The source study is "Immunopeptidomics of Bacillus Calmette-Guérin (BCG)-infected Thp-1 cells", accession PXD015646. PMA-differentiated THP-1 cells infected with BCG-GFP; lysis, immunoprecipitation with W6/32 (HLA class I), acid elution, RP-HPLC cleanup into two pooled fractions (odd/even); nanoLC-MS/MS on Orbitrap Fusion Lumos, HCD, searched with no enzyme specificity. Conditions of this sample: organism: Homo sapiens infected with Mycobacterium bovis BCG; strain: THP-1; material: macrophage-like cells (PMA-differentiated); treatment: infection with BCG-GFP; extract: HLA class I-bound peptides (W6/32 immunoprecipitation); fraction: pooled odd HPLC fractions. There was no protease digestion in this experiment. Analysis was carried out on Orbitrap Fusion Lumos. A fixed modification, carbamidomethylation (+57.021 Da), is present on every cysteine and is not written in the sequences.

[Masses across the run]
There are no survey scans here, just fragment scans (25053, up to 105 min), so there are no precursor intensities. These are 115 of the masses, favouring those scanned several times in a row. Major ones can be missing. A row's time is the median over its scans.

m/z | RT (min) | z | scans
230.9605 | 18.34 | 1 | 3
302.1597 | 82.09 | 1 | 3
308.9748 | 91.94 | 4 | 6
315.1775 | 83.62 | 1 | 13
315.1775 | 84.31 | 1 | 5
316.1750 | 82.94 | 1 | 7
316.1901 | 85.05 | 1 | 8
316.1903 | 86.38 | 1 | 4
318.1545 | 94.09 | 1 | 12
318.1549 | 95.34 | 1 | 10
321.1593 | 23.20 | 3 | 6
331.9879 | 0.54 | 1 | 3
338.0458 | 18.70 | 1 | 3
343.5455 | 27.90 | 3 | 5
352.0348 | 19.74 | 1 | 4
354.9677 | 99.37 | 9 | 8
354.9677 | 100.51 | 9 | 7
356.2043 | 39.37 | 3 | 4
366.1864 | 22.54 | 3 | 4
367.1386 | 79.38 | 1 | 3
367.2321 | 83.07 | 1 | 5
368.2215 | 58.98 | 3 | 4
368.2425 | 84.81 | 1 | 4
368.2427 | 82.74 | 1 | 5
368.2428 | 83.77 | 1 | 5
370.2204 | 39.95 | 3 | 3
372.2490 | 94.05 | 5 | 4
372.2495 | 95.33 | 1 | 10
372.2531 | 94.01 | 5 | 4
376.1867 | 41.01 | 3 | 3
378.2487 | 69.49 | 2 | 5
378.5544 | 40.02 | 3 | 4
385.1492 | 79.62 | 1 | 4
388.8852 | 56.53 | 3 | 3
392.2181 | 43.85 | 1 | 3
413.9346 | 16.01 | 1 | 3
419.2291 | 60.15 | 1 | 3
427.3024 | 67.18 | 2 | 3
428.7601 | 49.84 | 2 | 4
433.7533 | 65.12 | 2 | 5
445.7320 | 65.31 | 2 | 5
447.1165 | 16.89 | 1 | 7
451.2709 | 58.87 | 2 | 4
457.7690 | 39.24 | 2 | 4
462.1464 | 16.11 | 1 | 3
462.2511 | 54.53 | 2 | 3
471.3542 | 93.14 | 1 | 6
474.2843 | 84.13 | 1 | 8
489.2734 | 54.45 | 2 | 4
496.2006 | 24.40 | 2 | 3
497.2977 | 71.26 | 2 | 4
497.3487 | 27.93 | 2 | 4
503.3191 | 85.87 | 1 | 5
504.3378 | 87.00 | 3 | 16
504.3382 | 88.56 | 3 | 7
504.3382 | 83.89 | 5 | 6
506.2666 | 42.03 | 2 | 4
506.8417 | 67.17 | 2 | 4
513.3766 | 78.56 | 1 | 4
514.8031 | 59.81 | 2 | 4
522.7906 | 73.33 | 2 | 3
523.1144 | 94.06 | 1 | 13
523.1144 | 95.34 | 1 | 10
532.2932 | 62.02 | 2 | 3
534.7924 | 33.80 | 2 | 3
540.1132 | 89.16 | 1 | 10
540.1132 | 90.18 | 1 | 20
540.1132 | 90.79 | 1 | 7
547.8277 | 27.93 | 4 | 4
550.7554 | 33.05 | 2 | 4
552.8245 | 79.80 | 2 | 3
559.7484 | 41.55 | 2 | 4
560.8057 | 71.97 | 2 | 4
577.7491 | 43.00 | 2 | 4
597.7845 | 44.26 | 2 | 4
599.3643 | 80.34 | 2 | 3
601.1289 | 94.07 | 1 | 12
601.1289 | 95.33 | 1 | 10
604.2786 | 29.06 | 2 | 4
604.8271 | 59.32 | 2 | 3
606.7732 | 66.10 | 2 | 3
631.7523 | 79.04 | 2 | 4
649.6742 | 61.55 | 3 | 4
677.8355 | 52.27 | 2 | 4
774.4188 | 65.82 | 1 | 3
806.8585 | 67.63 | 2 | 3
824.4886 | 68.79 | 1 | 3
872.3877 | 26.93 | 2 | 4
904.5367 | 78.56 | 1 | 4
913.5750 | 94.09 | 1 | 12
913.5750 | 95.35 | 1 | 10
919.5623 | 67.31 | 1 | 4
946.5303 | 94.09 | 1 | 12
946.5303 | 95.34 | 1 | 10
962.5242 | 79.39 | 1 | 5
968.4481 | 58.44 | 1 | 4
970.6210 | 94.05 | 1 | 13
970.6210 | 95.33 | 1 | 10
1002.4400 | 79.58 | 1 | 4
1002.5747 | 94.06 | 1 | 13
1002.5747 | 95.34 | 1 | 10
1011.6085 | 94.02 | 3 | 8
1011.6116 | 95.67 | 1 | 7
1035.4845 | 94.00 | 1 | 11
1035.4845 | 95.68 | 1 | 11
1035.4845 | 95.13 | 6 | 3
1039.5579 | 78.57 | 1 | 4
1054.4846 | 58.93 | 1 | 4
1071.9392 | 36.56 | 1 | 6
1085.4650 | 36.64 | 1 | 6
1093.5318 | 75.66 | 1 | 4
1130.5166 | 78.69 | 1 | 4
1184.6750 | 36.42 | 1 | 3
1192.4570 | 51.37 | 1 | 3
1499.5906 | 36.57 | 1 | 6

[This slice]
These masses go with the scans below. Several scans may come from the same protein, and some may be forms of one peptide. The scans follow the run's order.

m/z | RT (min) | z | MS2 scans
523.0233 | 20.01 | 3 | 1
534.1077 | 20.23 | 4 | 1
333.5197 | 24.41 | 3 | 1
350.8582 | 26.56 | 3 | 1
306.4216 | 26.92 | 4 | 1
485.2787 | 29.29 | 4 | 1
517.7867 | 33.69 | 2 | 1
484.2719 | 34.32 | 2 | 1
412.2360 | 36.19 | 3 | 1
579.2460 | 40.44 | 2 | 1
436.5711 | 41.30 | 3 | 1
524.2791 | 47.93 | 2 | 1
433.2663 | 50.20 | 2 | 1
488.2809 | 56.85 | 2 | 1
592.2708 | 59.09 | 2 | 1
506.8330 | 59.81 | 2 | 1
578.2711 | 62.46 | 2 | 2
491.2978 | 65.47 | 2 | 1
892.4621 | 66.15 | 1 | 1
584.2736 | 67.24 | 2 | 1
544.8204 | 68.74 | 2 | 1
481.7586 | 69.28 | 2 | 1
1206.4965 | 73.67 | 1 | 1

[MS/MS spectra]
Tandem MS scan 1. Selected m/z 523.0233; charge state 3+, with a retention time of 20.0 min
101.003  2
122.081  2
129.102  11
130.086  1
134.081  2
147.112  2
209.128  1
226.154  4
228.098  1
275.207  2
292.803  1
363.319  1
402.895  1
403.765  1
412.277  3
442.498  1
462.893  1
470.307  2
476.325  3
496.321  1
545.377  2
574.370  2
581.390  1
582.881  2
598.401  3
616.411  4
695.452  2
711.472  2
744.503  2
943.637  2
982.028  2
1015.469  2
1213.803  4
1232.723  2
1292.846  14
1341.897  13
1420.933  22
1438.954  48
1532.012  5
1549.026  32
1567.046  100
Ions assigned: 147.112 -> y_1 +K, 275.207 -> y_2 +K, 545.377 -> y_5 +AAK, 616.411 -> y_6 +A, 744.503 -> y_7 +K, 943.637 -> y_9 +AK, 1213.803 -> y_12 +AAK, 1341.897 -> y_13 +K, 1438.954 -> y_14 +P, 226.154 -> b_2 +KP, 496.321 -> b_5 +KAA, 695.452 -> b_7 +KA, 412.277 -> b_8²⁺ +K, 476.325 -> b_9²⁺ +K, 582.881 -> b_12²⁺ +AAA, 1292.846 -> b_13 +K, 1420.933 -> b_14 +K, 129.102 -> y_1-H2O, 130.086 -> y_1-NH3, 711.472 -> y_14-NH3²⁺, 209.128 -> b_2-NH3, 403.765 -> b_8-NH3²⁺, 574.370 -> b_12-NH3²⁺, 1567.046 -> prec
Leading candidate: KPKAAKAKKAAAKKK (near certain)
From: Histone H1.5 (H1-5, P16401, Homo sapiens)

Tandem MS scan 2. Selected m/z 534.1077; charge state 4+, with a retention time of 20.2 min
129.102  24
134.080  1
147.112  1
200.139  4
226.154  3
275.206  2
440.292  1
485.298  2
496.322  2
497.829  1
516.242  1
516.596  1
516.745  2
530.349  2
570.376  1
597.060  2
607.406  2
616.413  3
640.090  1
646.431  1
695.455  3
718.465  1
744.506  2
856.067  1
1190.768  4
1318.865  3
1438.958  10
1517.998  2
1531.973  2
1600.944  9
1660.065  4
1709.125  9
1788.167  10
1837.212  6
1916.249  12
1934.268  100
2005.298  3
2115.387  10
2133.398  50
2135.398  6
Against scan 1, the neutral mass is about 566.35 Da heavier. Recurring here: that scan's y_1, y_2, y_6, y_7 and y_14.
Ions assigned: 147.112 -> y_1 +K, 275.206 -> y_2 +K, 616.413 -> y_6, 744.506 -> y_7 +K, 607.406 -> y_12²⁺, 1438.958 -> y_14 +PK, 1709.125 -> y_17 +AAK, 570.376 -> y_17³⁺, 1837.212 -> y_18 +K, 1934.268 -> y_19 +P, 200.139 -> b_2 +AK, 496.322 -> b_5 +PKA, 695.455 -> b_7 +AK, 1190.768 -> b_12, 1517.998 -> b_15 +AKK, 530.349 -> b_16³⁺ +A, 1660.065 -> b_17 +A, 129.102 -> y_1-H2O, 2133.398 -> prec, 226.154 -> KP internal
Leading candidate: AKPKAAKPKAAKAKKAAAKKK (near certain)
From: Histone H1.5 (H1-5, P16401, Homo sapiens)

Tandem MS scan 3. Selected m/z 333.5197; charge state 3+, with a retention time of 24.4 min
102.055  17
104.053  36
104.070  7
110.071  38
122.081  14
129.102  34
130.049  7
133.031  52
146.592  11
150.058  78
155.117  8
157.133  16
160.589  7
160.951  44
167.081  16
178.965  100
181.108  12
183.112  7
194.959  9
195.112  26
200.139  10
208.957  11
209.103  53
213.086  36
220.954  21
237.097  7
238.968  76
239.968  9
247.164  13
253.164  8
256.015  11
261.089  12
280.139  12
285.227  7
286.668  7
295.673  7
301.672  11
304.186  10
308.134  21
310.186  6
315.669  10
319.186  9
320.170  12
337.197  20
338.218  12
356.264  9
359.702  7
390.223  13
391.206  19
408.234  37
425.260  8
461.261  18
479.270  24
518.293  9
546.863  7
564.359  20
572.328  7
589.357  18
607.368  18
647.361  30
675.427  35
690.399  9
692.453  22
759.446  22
Ions assigned: 150.058 -> y_1 +M, 200.139 -> b_2 +KA, 337.197 -> b_3 +H, 408.234 -> b_4 +A, 607.368 -> b_6 +KA, 304.186 -> b_6²⁺, 261.089 -> y_2-H2O, 183.112 -> b_2-NH3, 319.186 -> b_3-H2O, 320.170 -> b_3-NH3, 160.589 -> b_3-NH3²⁺, 390.223 -> b_4-H2O, 391.206 -> b_4-NH3, 589.357 -> b_6-H2O, 295.673 -> b_6-NH3²⁺, 280.139 -> AHA internal, 102.055 -> E immonium, 104.053 -> M immonium, 110.071 -> H immonium
Leading candidate: KAHAKAIEM (near certain)
From: Dynactin subunit 1 (DCTN1, Q14203, Homo sapiens)

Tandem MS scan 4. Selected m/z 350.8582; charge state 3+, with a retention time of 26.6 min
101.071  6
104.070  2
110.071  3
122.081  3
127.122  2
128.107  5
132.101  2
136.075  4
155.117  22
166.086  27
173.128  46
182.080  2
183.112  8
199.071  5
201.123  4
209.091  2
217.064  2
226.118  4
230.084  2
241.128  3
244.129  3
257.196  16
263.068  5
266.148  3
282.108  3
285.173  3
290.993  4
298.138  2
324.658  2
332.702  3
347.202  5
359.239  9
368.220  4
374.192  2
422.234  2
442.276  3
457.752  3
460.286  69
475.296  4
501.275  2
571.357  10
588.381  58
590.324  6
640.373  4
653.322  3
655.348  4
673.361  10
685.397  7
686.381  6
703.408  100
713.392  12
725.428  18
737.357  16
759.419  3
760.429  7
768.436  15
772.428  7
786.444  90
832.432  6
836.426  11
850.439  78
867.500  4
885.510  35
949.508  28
Ions assigned: 132.101 -> y_1 +L, 359.239 -> y_3 +RA, 460.286 -> y_4 +T, 588.381 -> y_5 +K, 703.408 -> y_6 +D, 850.439 -> y_7 +M[Oxidation], 949.508 -> y_8 +V, 201.123 -> b_2 +TV, 442.276 -> y_4-H2O, 571.357 -> y_5-NH3, 685.397 -> y_6-H2O, 686.381 -> y_6-NH3, 786.444 -> y_7-CH4SO, 832.432 -> y_7-H2O, 885.510 -> y_8-CH4SO, 183.112 -> b_2-H2O, 173.128 -> a_2, 244.129 -> DK internal, 263.068 -> M[Oxidation]D internal, 501.275 -> DKTR internal
Leading candidate: TVM[Oxidation]DKTRAL (near certain)
From: Caspase-1 (CASP1, P29466, Homo sapiens) (or a close relative)

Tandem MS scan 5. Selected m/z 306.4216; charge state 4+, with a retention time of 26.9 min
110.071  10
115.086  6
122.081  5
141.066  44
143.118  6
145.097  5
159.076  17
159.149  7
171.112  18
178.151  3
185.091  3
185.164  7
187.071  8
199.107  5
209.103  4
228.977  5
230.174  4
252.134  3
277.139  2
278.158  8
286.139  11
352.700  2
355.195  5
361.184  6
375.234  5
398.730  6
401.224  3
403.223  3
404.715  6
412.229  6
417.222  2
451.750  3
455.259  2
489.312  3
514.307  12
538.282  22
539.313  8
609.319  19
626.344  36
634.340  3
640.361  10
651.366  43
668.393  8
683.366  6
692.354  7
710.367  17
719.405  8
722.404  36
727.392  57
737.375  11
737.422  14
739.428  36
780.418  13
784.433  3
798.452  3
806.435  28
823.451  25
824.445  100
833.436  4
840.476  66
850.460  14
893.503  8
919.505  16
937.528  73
Ions assigned: 375.234 -> y_3 +RSL, 668.393 -> y_5 +HR, 739.428 -> y_6 +A, 840.476 -> y_7 +T, 937.528 -> y_8 +P, 171.112 -> b_2 +VA, 286.139 -> b_3 +D, 514.307 -> y_4-NH3, 651.366 -> y_5-NH3, 722.404 -> y_6-NH3, 823.451 -> y_7-NH3, 412.229 -> y_7-NH3²⁺, 143.118 -> a_2, 719.405 -> PTAHRR internal, 110.071 -> H immonium
Leading candidate: VADPTAHRRSL (near certain)
From: KN motif and ankyrin repeat domain-containing protein 2 (KANK2, Q63ZY3, Homo sapiens)

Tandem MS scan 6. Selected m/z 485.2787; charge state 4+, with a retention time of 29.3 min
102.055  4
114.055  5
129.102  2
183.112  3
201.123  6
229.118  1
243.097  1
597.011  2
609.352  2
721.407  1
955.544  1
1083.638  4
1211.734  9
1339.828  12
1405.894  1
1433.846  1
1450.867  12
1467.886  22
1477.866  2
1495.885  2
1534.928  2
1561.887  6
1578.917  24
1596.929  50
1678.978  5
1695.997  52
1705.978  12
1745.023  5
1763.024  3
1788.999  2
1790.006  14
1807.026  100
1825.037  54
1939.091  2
Ions assigned: 955.544 -> y_7, 1083.638 -> y_8 +K, 1211.734 -> y_9 +K, 1339.828 -> y_10 +K, 1467.886 -> y_11 +Q, 1596.929 -> y_12 +E, 1695.997 -> y_13 +V, 1825.037 -> y_14 +E, 114.055 -> b_1 +[Acetyl]-A, 243.097 -> b_2 +E, 102.055 -> y_1-H2O, 1450.867 -> y_11-NH3, 1578.917 -> y_12-H2O, 1678.978 -> y_13-NH3, 1807.026 -> y_14-H2O, 201.123 -> EV-CO internal, 229.118 -> EV internal
Leading candidate: [Acetyl]-AEVEQKKKRTFRKFT (near certain)
From: Small ribosomal subunit protein uS19 (RPS15, P62841, Homo sapiens)

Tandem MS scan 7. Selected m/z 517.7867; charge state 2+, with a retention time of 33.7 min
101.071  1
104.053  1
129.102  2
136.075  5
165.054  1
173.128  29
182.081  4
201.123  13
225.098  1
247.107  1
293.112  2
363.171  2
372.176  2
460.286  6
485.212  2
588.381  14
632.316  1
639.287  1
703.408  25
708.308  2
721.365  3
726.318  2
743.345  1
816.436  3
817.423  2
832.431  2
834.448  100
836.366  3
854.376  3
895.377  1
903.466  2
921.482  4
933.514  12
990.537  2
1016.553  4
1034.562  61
Against scan 4, this peptide measures about 15.99 Da lighter. The peaks in common include scan 4's b_2, y_4, y_5 and y_6. Moved by the same mass: scan 4's y_7 to 834.448, y_8 to 933.514.
Ions assigned: 460.286 -> y_4, 588.381 -> y_5 +K, 703.408 -> y_6 +D, 834.448 -> y_7 +M, 933.514 -> y_8 +V, 201.123 -> b_2 +TV, 832.431 -> b_7, 903.466 -> b_8 +A, 816.436 -> y_7-H2O, 817.423 -> y_7-NH3, 173.128 -> a_2, 1034.562 -> prec, 104.053 -> M immonium
Leading candidate: TVMDKTRAL (near certain)
From: Caspase-1 (CASP1, P29466, Homo sapiens) (or a close relative)
Likely co-fragmented peptide: YPHSPGSQY, charge 2, m/z 518.23; its peaks: 182.081 -> y_1, 485.212 -> b_4, 639.287 -> b_6, 726.318 -> b_7, 854.376 -> b_8

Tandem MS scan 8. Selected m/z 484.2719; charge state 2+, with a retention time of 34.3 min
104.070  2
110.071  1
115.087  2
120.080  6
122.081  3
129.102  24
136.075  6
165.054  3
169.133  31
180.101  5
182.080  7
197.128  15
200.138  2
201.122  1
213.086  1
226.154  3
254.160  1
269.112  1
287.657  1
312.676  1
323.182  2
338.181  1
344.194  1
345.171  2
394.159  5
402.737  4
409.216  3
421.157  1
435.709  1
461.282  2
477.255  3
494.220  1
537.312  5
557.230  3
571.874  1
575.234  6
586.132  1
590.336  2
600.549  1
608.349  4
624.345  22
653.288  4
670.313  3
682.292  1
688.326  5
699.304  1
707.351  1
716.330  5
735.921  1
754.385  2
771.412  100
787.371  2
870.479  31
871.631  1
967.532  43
Ions assigned: 182.080 -> y_1 +Y, 338.181 -> y_2 +R, 409.216 -> y_3 +A, 537.312 -> y_4 +K, 624.345 -> y_5 +S, 312.676 -> y_5²⁺, 771.412 -> y_6 +F, 870.479 -> y_7 +V, 197.128 -> b_2 +PV, 344.194 -> b_3 +F, 754.385 -> y_6-NH3, 169.133 -> a_2, 967.532 -> prec, 200.138 -> KA internal, 120.080 -> F immonium, 136.075 -> Y immonium
Leading candidate: PVFSKARY (near certain)
From: Large ribosomal subunit protein uL5 (RPL11, P62913, Homo sapiens)

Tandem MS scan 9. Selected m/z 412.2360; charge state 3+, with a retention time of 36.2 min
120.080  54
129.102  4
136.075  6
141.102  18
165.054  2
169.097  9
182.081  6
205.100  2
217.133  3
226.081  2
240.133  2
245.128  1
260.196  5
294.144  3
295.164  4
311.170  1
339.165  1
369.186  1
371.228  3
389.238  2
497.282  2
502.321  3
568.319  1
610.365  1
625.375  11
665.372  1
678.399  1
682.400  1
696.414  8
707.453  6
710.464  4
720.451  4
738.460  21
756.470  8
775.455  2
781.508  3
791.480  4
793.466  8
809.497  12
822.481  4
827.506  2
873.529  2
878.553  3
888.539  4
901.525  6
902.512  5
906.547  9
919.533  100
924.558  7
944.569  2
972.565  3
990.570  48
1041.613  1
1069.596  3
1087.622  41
Ions assigned: 182.081 -> y_1 +Y, 295.164 -> y_2 +L, 707.453 -> y_5 +RKK, 822.481 -> y_6 +D, 919.533 -> y_7 +P, 990.570 -> y_8 +A, 1087.622 -> y_9 +P, 245.128 -> b_2 +FP, 901.525 -> y_7-H2O, 902.512 -> y_7-NH3, 972.565 -> y_8-H2O, 217.133 -> a_2, 141.102 -> PA-CO internal, 169.097 -> PA internal, 369.186 -> PDR internal, 497.282 -> PDRK internal, 625.375 -> PDRKK internal, 665.372 -> PAPDRK internal, 738.460 -> PDRKKL internal, 120.080 -> F immonium, 136.075 -> Y immonium
Leading candidate: FPAPDRKKLY (near certain)
From: Protein strawberry notch homolog 1 (SBNO1, A3KN83, Homo sapiens)

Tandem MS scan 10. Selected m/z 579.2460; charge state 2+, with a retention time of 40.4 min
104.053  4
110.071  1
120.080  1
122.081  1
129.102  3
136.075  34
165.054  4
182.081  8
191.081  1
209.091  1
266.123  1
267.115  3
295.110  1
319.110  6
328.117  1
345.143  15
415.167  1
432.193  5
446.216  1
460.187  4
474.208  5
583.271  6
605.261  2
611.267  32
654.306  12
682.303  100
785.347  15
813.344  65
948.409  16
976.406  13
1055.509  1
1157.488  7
Ions assigned: 182.081 -> y_1 +Y, 345.143 -> y_2 +Y, 209.091 -> b_2 +[Gln->pyro-Glu]-QP, 474.208 -> b_4 +HQ, 611.267 -> b_5 +H, 682.303 -> b_6 +A, 813.344 -> b_7 +M, 976.406 -> b_8 +Y, 191.081 -> b_2-H2O, 446.216 -> a_4, 583.271 -> a_5, 654.306 -> a_6, 785.347 -> a_7, 948.409 -> a_8, 266.123 -> HQ internal, 267.115 -> MY-CO internal, 295.110 -> MY internal, 104.053 -> M immonium, 110.071 -> H immonium, 136.075 -> Y immonium
Leading candidate: [Gln->pyro-Glu]-QPHQHAMYY (near certain)
From: Insulin-degrading enzyme (IDE, P14735, Homo sapiens)

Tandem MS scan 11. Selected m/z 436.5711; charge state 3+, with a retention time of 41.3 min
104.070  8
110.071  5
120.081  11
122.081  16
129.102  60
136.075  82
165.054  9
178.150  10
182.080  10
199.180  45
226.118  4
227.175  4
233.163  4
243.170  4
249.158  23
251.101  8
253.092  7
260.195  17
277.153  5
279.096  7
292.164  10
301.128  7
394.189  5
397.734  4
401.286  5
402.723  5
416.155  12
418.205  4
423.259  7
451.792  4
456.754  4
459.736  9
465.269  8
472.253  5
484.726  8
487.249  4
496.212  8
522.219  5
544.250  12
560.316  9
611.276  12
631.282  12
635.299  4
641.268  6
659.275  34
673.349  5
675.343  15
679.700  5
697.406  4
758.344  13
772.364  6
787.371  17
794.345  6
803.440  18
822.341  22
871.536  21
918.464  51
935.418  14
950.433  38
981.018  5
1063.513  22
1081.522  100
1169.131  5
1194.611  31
Ions assigned: 260.195 -> y_2 +KL, 423.259 -> y_3 +Y, 560.316 -> y_4 +H, 675.343 -> y_5 +D, 803.440 -> y_6 +K, 918.464 -> y_7 +D, 459.736 -> y_7²⁺, 1081.522 -> y_8 +Y, 1194.611 -> y_9 +L, 227.175 -> b_2 +IL, 243.170 -> y_2-NH3, 1063.513 -> y_8-H2O, 487.249 -> b_4-H2O, 199.180 -> a_2, 249.158 -> LY-CO internal, 251.101 -> YD-CO internal, 253.092 -> DH internal, 277.153 -> LY internal, 279.096 -> YD internal, 292.164 -> YK internal, 301.128 -> HY internal, 416.155 -> DHY internal, 496.212 -> DKDH internal, 522.219 -> YDKD internal, 544.250 -> KDHY internal, 110.071 -> H immonium, 136.075 -> Y immonium
Leading candidate: ILYDKDHYKL (near certain)
From: GTP-binding protein 4 (GTPBP4, Q9BZE4, Homo sapiens)

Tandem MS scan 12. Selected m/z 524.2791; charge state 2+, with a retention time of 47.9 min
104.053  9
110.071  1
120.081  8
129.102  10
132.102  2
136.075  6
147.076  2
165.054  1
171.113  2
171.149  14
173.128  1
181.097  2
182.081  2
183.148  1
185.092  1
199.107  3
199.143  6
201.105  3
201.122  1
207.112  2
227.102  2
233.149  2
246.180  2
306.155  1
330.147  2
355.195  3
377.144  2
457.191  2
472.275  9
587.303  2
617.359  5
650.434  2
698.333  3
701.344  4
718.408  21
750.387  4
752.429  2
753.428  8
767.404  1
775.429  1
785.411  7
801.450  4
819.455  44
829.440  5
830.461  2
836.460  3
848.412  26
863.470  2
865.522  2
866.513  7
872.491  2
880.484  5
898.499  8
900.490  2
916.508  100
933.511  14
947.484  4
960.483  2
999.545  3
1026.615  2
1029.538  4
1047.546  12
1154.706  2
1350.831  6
Ions assigned: 132.102 -> y_1 +L, 233.149 -> y_2 +T, 617.359 -> y_5 +ERV, 718.408 -> y_6 +T, 819.455 -> y_7 +T, 916.508 -> y_8 +P, 330.147 -> b_3 +MPT, 801.450 -> y_7-H2O, 898.499 -> y_8-H2O, 698.333 -> b_6-H2O, 201.105 -> a_2, 1047.546 -> prec, 171.113 -> PT-CO internal, 173.128 -> VT-CO internal, 181.097 -> PT-H2O internal, 199.107 -> PT internal, 201.122 -> VT internal, 104.053 -> M immonium
Leading candidate: MPTTERVTL (near certain)
From: Caspase-1 (CASP1, P29466, Homo sapiens)
Likely co-fragmented peptide: VVFNDPEKV, charge 2, m/z 523.78; its peaks: 199.143 -> b_2, 246.180 -> y_2, 472.275 -> y_4, 587.303 -> y_5, 701.344 -> y_6, 848.412 -> y_7, 947.484 -> y_8

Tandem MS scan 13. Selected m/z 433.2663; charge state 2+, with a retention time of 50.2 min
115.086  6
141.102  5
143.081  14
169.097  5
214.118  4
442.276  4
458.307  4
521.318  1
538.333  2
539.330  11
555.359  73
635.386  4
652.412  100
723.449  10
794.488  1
Ions assigned: 458.307 -> y_4, 555.359 -> y_5 +P, 652.412 -> y_6 +P, 723.449 -> y_7 +A, 794.488 -> y_8 +A, 143.081 -> b_2 +AA, 214.118 -> b_3 +A, 538.333 -> y_5-NH3, 635.386 -> y_6-NH3, 115.086 -> a_2, 141.102 -> AP-CO internal, 169.097 -> AP internal, 521.318 -> PPGLR internal
Leading candidate: AAAPPGLRL (near certain)
From: Cell adhesion molecule 1 (CADM1, Q9BY67, Homo sapiens)

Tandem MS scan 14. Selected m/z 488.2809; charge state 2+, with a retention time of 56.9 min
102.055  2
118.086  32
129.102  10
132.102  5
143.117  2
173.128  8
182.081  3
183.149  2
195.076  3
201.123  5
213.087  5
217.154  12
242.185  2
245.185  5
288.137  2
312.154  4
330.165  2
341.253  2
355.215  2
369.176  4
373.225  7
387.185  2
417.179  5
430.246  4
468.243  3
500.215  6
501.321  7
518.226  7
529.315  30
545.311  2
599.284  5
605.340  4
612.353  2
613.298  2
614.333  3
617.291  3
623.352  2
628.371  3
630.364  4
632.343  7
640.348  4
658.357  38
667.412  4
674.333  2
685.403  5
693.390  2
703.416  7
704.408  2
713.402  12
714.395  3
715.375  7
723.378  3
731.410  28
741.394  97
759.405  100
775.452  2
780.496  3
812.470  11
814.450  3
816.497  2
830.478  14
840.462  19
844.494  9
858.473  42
Ions assigned: 118.086 -> y_1 +V, 217.154 -> y_2 +V, 242.185 -> b_2 +KL, 373.225 -> b_3 +M, 430.246 -> b_4 +G, 529.315 -> b_5 +V, 658.357 -> b_6 +E, 759.405 -> b_7 +T, 858.473 -> b_8 +V, 355.215 -> b_3-H2O, 640.348 -> b_6-H2O, 741.394 -> b_7-H2O, 840.462 -> b_8-H2O, 501.321 -> a_5, 630.364 -> a_6, 731.410 -> a_7, 830.478 -> a_8, 173.128 -> TV-CO internal, 201.123 -> TV internal, 288.137 -> MGV internal, 312.154 -> VET-H2O internal, 330.165 -> VET internal, 387.185 -> GVET internal, 417.179 -> MGVE internal, 102.055 -> E immonium
Leading candidate: KLMGVETVV (near certain)
From: Dual specificity protein phosphatase 10 (DUSP10, Q9Y6W6, Homo sapiens)

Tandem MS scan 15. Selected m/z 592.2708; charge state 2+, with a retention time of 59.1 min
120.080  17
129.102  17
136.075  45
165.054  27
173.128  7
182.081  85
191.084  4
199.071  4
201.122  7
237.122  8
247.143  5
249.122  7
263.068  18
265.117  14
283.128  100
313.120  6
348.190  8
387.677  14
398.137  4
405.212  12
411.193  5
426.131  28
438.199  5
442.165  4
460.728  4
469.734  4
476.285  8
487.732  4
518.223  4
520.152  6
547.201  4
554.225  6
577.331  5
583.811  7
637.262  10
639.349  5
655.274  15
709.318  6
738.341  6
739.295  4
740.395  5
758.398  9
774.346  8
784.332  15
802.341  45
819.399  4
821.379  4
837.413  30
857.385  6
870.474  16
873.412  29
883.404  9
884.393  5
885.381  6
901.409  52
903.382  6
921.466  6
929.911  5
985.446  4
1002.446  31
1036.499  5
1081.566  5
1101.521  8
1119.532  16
Ions assigned: 182.081 -> y_1 +Y, 283.128 -> y_2 +T, 758.398 -> y_6, 921.466 -> y_7 +Y, 1036.499 -> y_8 +D, 263.068 -> b_2 +M[Oxidation]D, 426.131 -> b_3 +Y, 554.225 -> b_4 +K, 655.274 -> b_5 +T, 802.341 -> b_6 +F, 901.409 -> b_7 +V, 1002.446 -> b_8 +T, 265.117 -> y_2-H2O, 740.395 -> y_6-H2O, 199.071 -> b_2-CH4SO, 637.262 -> b_5-H2O, 738.341 -> b_6-CH4SO, 784.332 -> b_6-H2O, 837.413 -> b_7-CH4SO, 883.404 -> b_7-H2O, 398.137 -> a_3, 774.346 -> a_6, 873.412 -> a_7, 173.128 -> VT-CO internal, 201.122 -> VT internal, 247.143 -> FV internal, 249.122 -> TF internal, 348.190 -> TFV internal, 476.285 -> KTFV internal, 120.080 -> F immonium, 136.075 -> Y immonium
Leading candidate: M[Oxidation]DYKTFVTY (near certain)
From: 26S proteasome non-ATPase regulatory subunit 6 (PSMD6, Q15008, Homo sapiens)

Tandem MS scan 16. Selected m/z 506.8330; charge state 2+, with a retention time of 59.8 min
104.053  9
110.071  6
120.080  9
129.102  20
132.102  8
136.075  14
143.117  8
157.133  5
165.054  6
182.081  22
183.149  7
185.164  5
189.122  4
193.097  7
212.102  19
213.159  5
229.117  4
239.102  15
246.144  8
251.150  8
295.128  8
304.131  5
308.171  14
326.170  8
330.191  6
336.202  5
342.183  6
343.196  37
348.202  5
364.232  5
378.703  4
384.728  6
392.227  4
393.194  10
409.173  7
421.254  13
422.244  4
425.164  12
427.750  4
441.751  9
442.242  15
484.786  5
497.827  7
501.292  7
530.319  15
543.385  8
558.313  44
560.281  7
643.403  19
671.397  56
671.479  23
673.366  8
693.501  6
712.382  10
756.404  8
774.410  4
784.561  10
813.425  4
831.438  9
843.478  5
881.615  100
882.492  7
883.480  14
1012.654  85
Ions assigned: 132.102 -> y_1 +L, 189.122 -> y_2 +G, 543.385 -> y_5 +LKI, 671.479 -> y_6 +K, 784.561 -> y_7 +I, 881.615 -> y_8 +P, 342.183 -> b_3 +MPI, 497.827 -> prec-H2O²⁺, 1012.654 -> prec, 693.501 -> PIKLKI internal, 104.053 -> M immonium
Leading candidate: MPIKLKIGL (near certain)
From: Protein strawberry notch homolog 1 (SBNO1, A3KN83, Homo sapiens)

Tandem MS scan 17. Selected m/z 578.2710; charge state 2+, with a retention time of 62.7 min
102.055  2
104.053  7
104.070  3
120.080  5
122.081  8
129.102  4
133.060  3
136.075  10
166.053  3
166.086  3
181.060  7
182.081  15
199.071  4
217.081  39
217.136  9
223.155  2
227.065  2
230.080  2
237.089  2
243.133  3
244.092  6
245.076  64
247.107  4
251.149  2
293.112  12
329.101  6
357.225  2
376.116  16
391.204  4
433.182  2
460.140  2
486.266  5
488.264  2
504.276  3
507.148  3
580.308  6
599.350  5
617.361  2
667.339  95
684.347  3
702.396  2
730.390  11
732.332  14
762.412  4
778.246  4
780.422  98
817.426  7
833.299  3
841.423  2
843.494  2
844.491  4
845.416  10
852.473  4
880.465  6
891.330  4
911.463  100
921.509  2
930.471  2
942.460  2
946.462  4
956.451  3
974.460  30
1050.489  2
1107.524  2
Ions assigned: 182.081 -> y_1 +Y, 580.308 -> y_4 +LRE, 667.339 -> y_5 +S, 911.463 -> y_7 +FP, 245.076 -> b_2 +ED, 845.416 -> b_7, 974.460 -> b_8 +E, 293.112 -> y_2-H2O, 227.065 -> b_2-H2O, 956.451 -> b_8-H2O, 102.055 -> a_1, 217.081 -> a_2, 946.462 -> a_8, 357.225 -> SLR internal, 486.266 -> SLRE internal, 120.080 -> F immonium, 136.075 -> Y immonium
Leading candidate: EDFPSLREY (near certain)
From: CDK-activating kinase assembly factor MAT1 (MNAT1, P51948, Homo sapiens)

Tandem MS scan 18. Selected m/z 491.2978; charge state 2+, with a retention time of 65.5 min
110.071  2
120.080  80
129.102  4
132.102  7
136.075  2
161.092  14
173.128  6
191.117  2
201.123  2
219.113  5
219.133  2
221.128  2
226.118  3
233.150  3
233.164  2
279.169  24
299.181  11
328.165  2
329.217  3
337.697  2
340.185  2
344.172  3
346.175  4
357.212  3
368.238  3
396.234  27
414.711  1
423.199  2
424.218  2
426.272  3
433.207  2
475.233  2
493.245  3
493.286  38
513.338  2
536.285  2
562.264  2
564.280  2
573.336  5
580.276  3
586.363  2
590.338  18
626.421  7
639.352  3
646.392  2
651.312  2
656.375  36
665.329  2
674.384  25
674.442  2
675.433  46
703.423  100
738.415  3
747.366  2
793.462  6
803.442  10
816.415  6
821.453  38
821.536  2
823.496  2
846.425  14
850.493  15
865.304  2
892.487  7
Ions assigned: 132.102 -> y_1 +L, 279.169 -> y_2 +F, 586.363 -> y_5 +PPL, 299.181 -> b_3 +RAA, 396.234 -> b_4 +P, 493.286 -> b_5 +P, 590.338 -> b_6 +P, 703.423 -> b_7 +L, 850.493 -> b_8 +F, 368.238 -> a_4, 120.080 -> F immonium
Leading candidate: RAAPPPLFL (near certain)
From: Lysosomal protective protein (CTSA, P10619, Homo sapiens)

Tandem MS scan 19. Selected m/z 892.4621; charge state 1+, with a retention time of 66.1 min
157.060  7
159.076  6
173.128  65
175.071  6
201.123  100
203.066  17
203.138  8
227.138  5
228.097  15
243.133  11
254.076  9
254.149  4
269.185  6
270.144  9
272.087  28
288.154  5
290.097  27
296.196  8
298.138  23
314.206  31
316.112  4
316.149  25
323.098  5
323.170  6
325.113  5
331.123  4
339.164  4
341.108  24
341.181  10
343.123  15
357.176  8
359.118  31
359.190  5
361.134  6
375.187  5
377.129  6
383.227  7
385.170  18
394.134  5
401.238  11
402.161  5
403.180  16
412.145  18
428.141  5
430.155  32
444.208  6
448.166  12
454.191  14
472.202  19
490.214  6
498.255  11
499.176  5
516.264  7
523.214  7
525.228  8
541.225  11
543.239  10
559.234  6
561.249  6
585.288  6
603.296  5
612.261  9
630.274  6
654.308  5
Ions assigned: 175.071 -> b_2 +SS, 290.097 -> b_3 +D, 403.180 -> b_4 +I, 490.214 -> b_5 +S, 603.296 -> b_6 +L, 159.076 -> y_2-H2O, 385.170 -> b_4-H2O, 472.202 -> b_5-H2O, 585.288 -> b_6-H2O, 375.187 -> a_4
Leading candidate: SSDISLLSA (toss-up); or SLSDLSLTG (long shot); or SIISDSSAL (long shot)
More than one peptide fits the precursor and some of the fragments.

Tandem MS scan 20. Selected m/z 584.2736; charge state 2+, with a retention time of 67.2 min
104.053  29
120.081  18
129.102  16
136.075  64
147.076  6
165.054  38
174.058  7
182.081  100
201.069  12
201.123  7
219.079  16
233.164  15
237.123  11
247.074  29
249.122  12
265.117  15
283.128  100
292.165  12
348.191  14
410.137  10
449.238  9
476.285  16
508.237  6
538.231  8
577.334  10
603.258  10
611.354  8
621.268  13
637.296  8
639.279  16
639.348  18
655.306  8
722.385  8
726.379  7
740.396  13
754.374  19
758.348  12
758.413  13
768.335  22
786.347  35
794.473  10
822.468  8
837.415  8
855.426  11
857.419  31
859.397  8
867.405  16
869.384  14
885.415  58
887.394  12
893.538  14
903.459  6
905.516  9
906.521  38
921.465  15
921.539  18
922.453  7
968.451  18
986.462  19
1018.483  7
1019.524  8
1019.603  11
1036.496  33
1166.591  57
Against scan 15, the neutral mass is about 15.99 Da lighter. Recurring here: scan 15's y_1, y_2, y_6, y_7 and y_8. Moved by the same mass: scan 15's b_2 to 247.074, b_3 to 410.137, b_4 to 538.231, b_5 to 639.279, b_6 to 786.347.
Ions assigned: 182.081 -> y_1 +Y, 283.128 -> y_2 +T, 758.413 -> y_6, 921.465 -> y_7 +Y, 1036.496 -> y_8 +D, 247.074 -> b_2 +MD, 410.137 -> b_3 +Y, 538.231 -> b_4 +K, 639.279 -> b_5 +T, 786.347 -> b_6 +F, 885.415 -> b_7 +V, 986.462 -> b_8 +T, 265.117 -> y_2-H2O, 740.396 -> y_6-H2O, 903.459 -> y_7-H2O, 1018.483 -> y_8-H2O, 621.268 -> b_5-H2O, 768.335 -> b_6-H2O, 867.405 -> b_7-H2O, 968.451 -> b_8-H2O, 219.079 -> a_2, 758.348 -> a_6, 857.419 -> a_7, 201.123 -> VT internal, 249.122 -> TF internal, 292.165 -> YK internal, 348.191 -> TFV internal, 449.238 -> TFVT internal, 476.285 -> KTFV internal, 508.237 -> DYKT internal, 104.053 -> M immonium, 120.081 -> F immonium, 136.075 -> Y immonium
Leading candidate: MDYKTFVTY (near certain)
From: 26S proteasome non-ATPase regulatory subunit 6 (PSMD6, Q15008, Homo sapiens)

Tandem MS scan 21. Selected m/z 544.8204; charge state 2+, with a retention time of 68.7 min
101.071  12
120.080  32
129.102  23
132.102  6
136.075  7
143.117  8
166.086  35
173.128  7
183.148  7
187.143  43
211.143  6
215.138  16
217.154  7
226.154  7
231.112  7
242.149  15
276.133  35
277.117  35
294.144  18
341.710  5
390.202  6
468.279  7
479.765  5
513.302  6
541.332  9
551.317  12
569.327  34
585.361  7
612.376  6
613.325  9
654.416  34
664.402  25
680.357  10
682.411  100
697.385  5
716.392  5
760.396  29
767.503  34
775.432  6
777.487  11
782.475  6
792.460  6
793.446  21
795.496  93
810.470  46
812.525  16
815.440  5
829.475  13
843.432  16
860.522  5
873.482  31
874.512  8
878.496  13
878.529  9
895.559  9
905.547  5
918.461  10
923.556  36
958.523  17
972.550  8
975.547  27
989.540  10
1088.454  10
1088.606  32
Ions assigned: 166.086 -> y_1 +F, 294.144 -> y_2 +Q, 878.496 -> y_7, 975.547 -> y_8 +P, 211.143 -> b_2 +LP, 468.279 -> b_4 +KE, 569.327 -> b_5 +T, 682.411 -> b_6 +I, 341.710 -> b_6²⁺, 795.496 -> b_7 +L, 923.556 -> b_8 +Q, 276.133 -> y_2-H2O, 277.117 -> y_2-NH3, 390.202 -> y_3-NH3, 958.523 -> y_8-NH3, 479.765 -> y_8-NH3²⁺, 551.317 -> b_5-H2O, 664.402 -> b_6-H2O, 777.487 -> b_7-H2O, 905.547 -> b_8-H2O, 183.148 -> a_2, 541.332 -> a_5, 654.416 -> a_6, 767.503 -> a_7, 895.559 -> a_8, 187.143 -> TI-CO internal, 215.138 -> TI internal, 226.154 -> PK internal, 242.149 -> LQ internal, 101.071 -> Q immonium, 120.080 -> F immonium
Leading candidate: LPKETILQF (near certain)
From: eIF-2-alpha kinase GCN2 (EIF2AK4, Q9P2K8, Homo sapiens)

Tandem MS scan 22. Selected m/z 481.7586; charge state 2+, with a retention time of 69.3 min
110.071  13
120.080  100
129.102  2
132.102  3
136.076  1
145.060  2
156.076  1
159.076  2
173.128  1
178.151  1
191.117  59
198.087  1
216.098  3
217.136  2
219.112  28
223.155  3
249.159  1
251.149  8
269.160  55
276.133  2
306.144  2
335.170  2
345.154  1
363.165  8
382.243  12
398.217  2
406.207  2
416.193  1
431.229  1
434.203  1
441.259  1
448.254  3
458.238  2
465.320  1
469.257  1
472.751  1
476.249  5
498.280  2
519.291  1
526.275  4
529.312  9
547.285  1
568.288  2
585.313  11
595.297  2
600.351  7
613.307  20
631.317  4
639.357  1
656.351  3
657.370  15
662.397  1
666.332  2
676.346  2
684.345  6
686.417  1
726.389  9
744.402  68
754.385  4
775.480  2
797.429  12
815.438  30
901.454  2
Ions assigned: 132.102 -> y_1 +I, 269.160 -> y_2 +H, 382.243 -> y_3 +L, 529.312 -> y_4 +F, 600.351 -> y_5 +A, 657.370 -> y_6 +G, 744.402 -> y_7 +S, 815.438 -> y_8 +A, 219.112 -> b_2 +FA, 306.144 -> b_3 +S, 363.165 -> b_4 +G, 434.203 -> b_5 +A, 251.149 -> y_2-H2O, 726.389 -> y_7-H2O, 797.429 -> y_8-H2O, 345.154 -> b_4-H2O, 416.193 -> b_5-H2O, 676.346 -> b_7-H2O, 191.117 -> a_2, 335.170 -> a_4, 406.207 -> a_5, 472.751 -> prec-H2O²⁺, 145.060 -> SG internal, 159.076 -> AS internal, 198.087 -> ASG-H2O internal, 216.098 -> ASG internal, 276.133 -> GAF internal, 398.217 -> FLH internal, 469.257 -> AFLH internal, 110.071 -> H immonium, 120.080 -> F immonium
Leading candidate: FASGAFLHI (near certain)
From: Programmed cell death 6-interacting protein (PDCD6IP, Q8WUM4, Homo sapiens)

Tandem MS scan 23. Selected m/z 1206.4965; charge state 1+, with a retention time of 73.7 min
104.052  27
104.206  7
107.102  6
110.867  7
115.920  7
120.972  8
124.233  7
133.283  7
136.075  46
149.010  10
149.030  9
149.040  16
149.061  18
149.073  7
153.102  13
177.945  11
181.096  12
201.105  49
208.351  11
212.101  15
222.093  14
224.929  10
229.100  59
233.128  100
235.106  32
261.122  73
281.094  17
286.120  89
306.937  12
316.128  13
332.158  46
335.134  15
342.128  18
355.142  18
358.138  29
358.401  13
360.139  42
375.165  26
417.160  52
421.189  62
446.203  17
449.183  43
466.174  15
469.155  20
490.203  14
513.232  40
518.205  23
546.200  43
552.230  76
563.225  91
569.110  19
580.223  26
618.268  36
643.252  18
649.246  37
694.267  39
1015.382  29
Ions assigned: 513.232 -> y_4, 229.100 -> b_2 +MP, 360.139 -> b_3 +M, 417.160 -> b_4 +G, 580.223 -> b_5 +Y, 694.267 -> b_6 +N, 235.106 -> y_2-H2O, 201.105 -> a_2, 552.230 -> a_5, 286.120 -> PMG internal, 332.158 -> PYA internal, 335.134 -> GYN internal, 375.165 -> YNP internal, 446.203 -> NPYA internal, 449.183 -> PMGY internal, 466.174 -> MGYN internal, 563.225 -> PMGYN internal, 104.052 -> M immonium, 136.075 -> Y immonium
Leading candidate: MPMGYNPYAY (near certain)
From: Programmed cell death 6-interacting protein (PDCD6IP, Q8WUM4, Homo sapiens)

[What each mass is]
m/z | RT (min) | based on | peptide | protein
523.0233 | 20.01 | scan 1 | KPKAAKAKKAAAKKK | H1-5
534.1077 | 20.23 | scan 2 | AKPKAAKPKAAKAKKAAAKKK | H1-5
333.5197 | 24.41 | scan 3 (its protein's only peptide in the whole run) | KAHAKAIEM | DCTN1 (rests on one peptide)
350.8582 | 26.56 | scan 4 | TVM[Oxidation]DKTRAL | CASP1 (or a close relative)
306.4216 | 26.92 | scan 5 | VADPTAHRRSL | KANK2
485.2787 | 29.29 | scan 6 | [Acetyl]-AEVEQKKKRTFRKFT | RPS15
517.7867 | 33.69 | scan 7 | TVMDKTRAL | CASP1 (or a close relative)
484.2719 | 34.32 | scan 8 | PVFSKARY | RPL11
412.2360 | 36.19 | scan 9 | FPAPDRKKLY | SBNO1
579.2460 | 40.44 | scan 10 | [Gln->pyro-Glu]-QPHQHAMYY | IDE
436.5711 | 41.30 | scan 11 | ILYDKDHYKL | GTPBP4
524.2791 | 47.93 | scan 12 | MPTTERVTL | CASP1
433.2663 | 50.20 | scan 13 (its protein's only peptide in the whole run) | AAAPPGLRL | CADM1 (rests on one peptide)
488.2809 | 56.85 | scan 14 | KLMGVETVV | DUSP10
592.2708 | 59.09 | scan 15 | M[Oxidation]DYKTFVTY | PSMD6
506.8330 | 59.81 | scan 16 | MPIKLKIGL | SBNO1
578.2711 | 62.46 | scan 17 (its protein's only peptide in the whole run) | EDFPSLREY | MNAT1 (rests on one peptide)
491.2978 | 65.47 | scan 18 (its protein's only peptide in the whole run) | RAAPPPLFL | CTSA (rests on one peptide)
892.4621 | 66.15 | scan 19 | SSDISLLSA (only a guess) | -
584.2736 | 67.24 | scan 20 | MDYKTFVTY | PSMD6
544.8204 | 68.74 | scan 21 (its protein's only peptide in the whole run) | LPKETILQF | EIF2AK4 (rests on one peptide)
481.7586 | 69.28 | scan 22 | FASGAFLHI | PDCD6IP
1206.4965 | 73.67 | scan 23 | MPMGYNPYAY | PDCD6IP

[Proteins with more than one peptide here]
- Scans 1 and 2: 2 peptides of Histone H1.5 (H1-5, P16401, Homo sapiens). These scans cover residues 206-226 of its 226 residues.
- Scans 4, 7 and 12: 2 peptides of Caspase-1 (CASP1, P29466, Homo sapiens). These scans cover residues 49-57 and 386-394 of its 404 residues. 1 of the peptides could also come from a close relative.
- Scans 9 and 16: 2 peptides of Protein strawberry notch homolog 1 (SBNO1, A3KN83, Homo sapiens). These scans cover residues 246-254 and 669-678 of its 1393 residues.
- Scans 22 and 23: 2 peptides of Programmed cell death 6-interacting protein (PDCD6IP, Q8WUM4, Homo sapiens). These scans cover residues 155-163 and 817-826 of its 868 residues.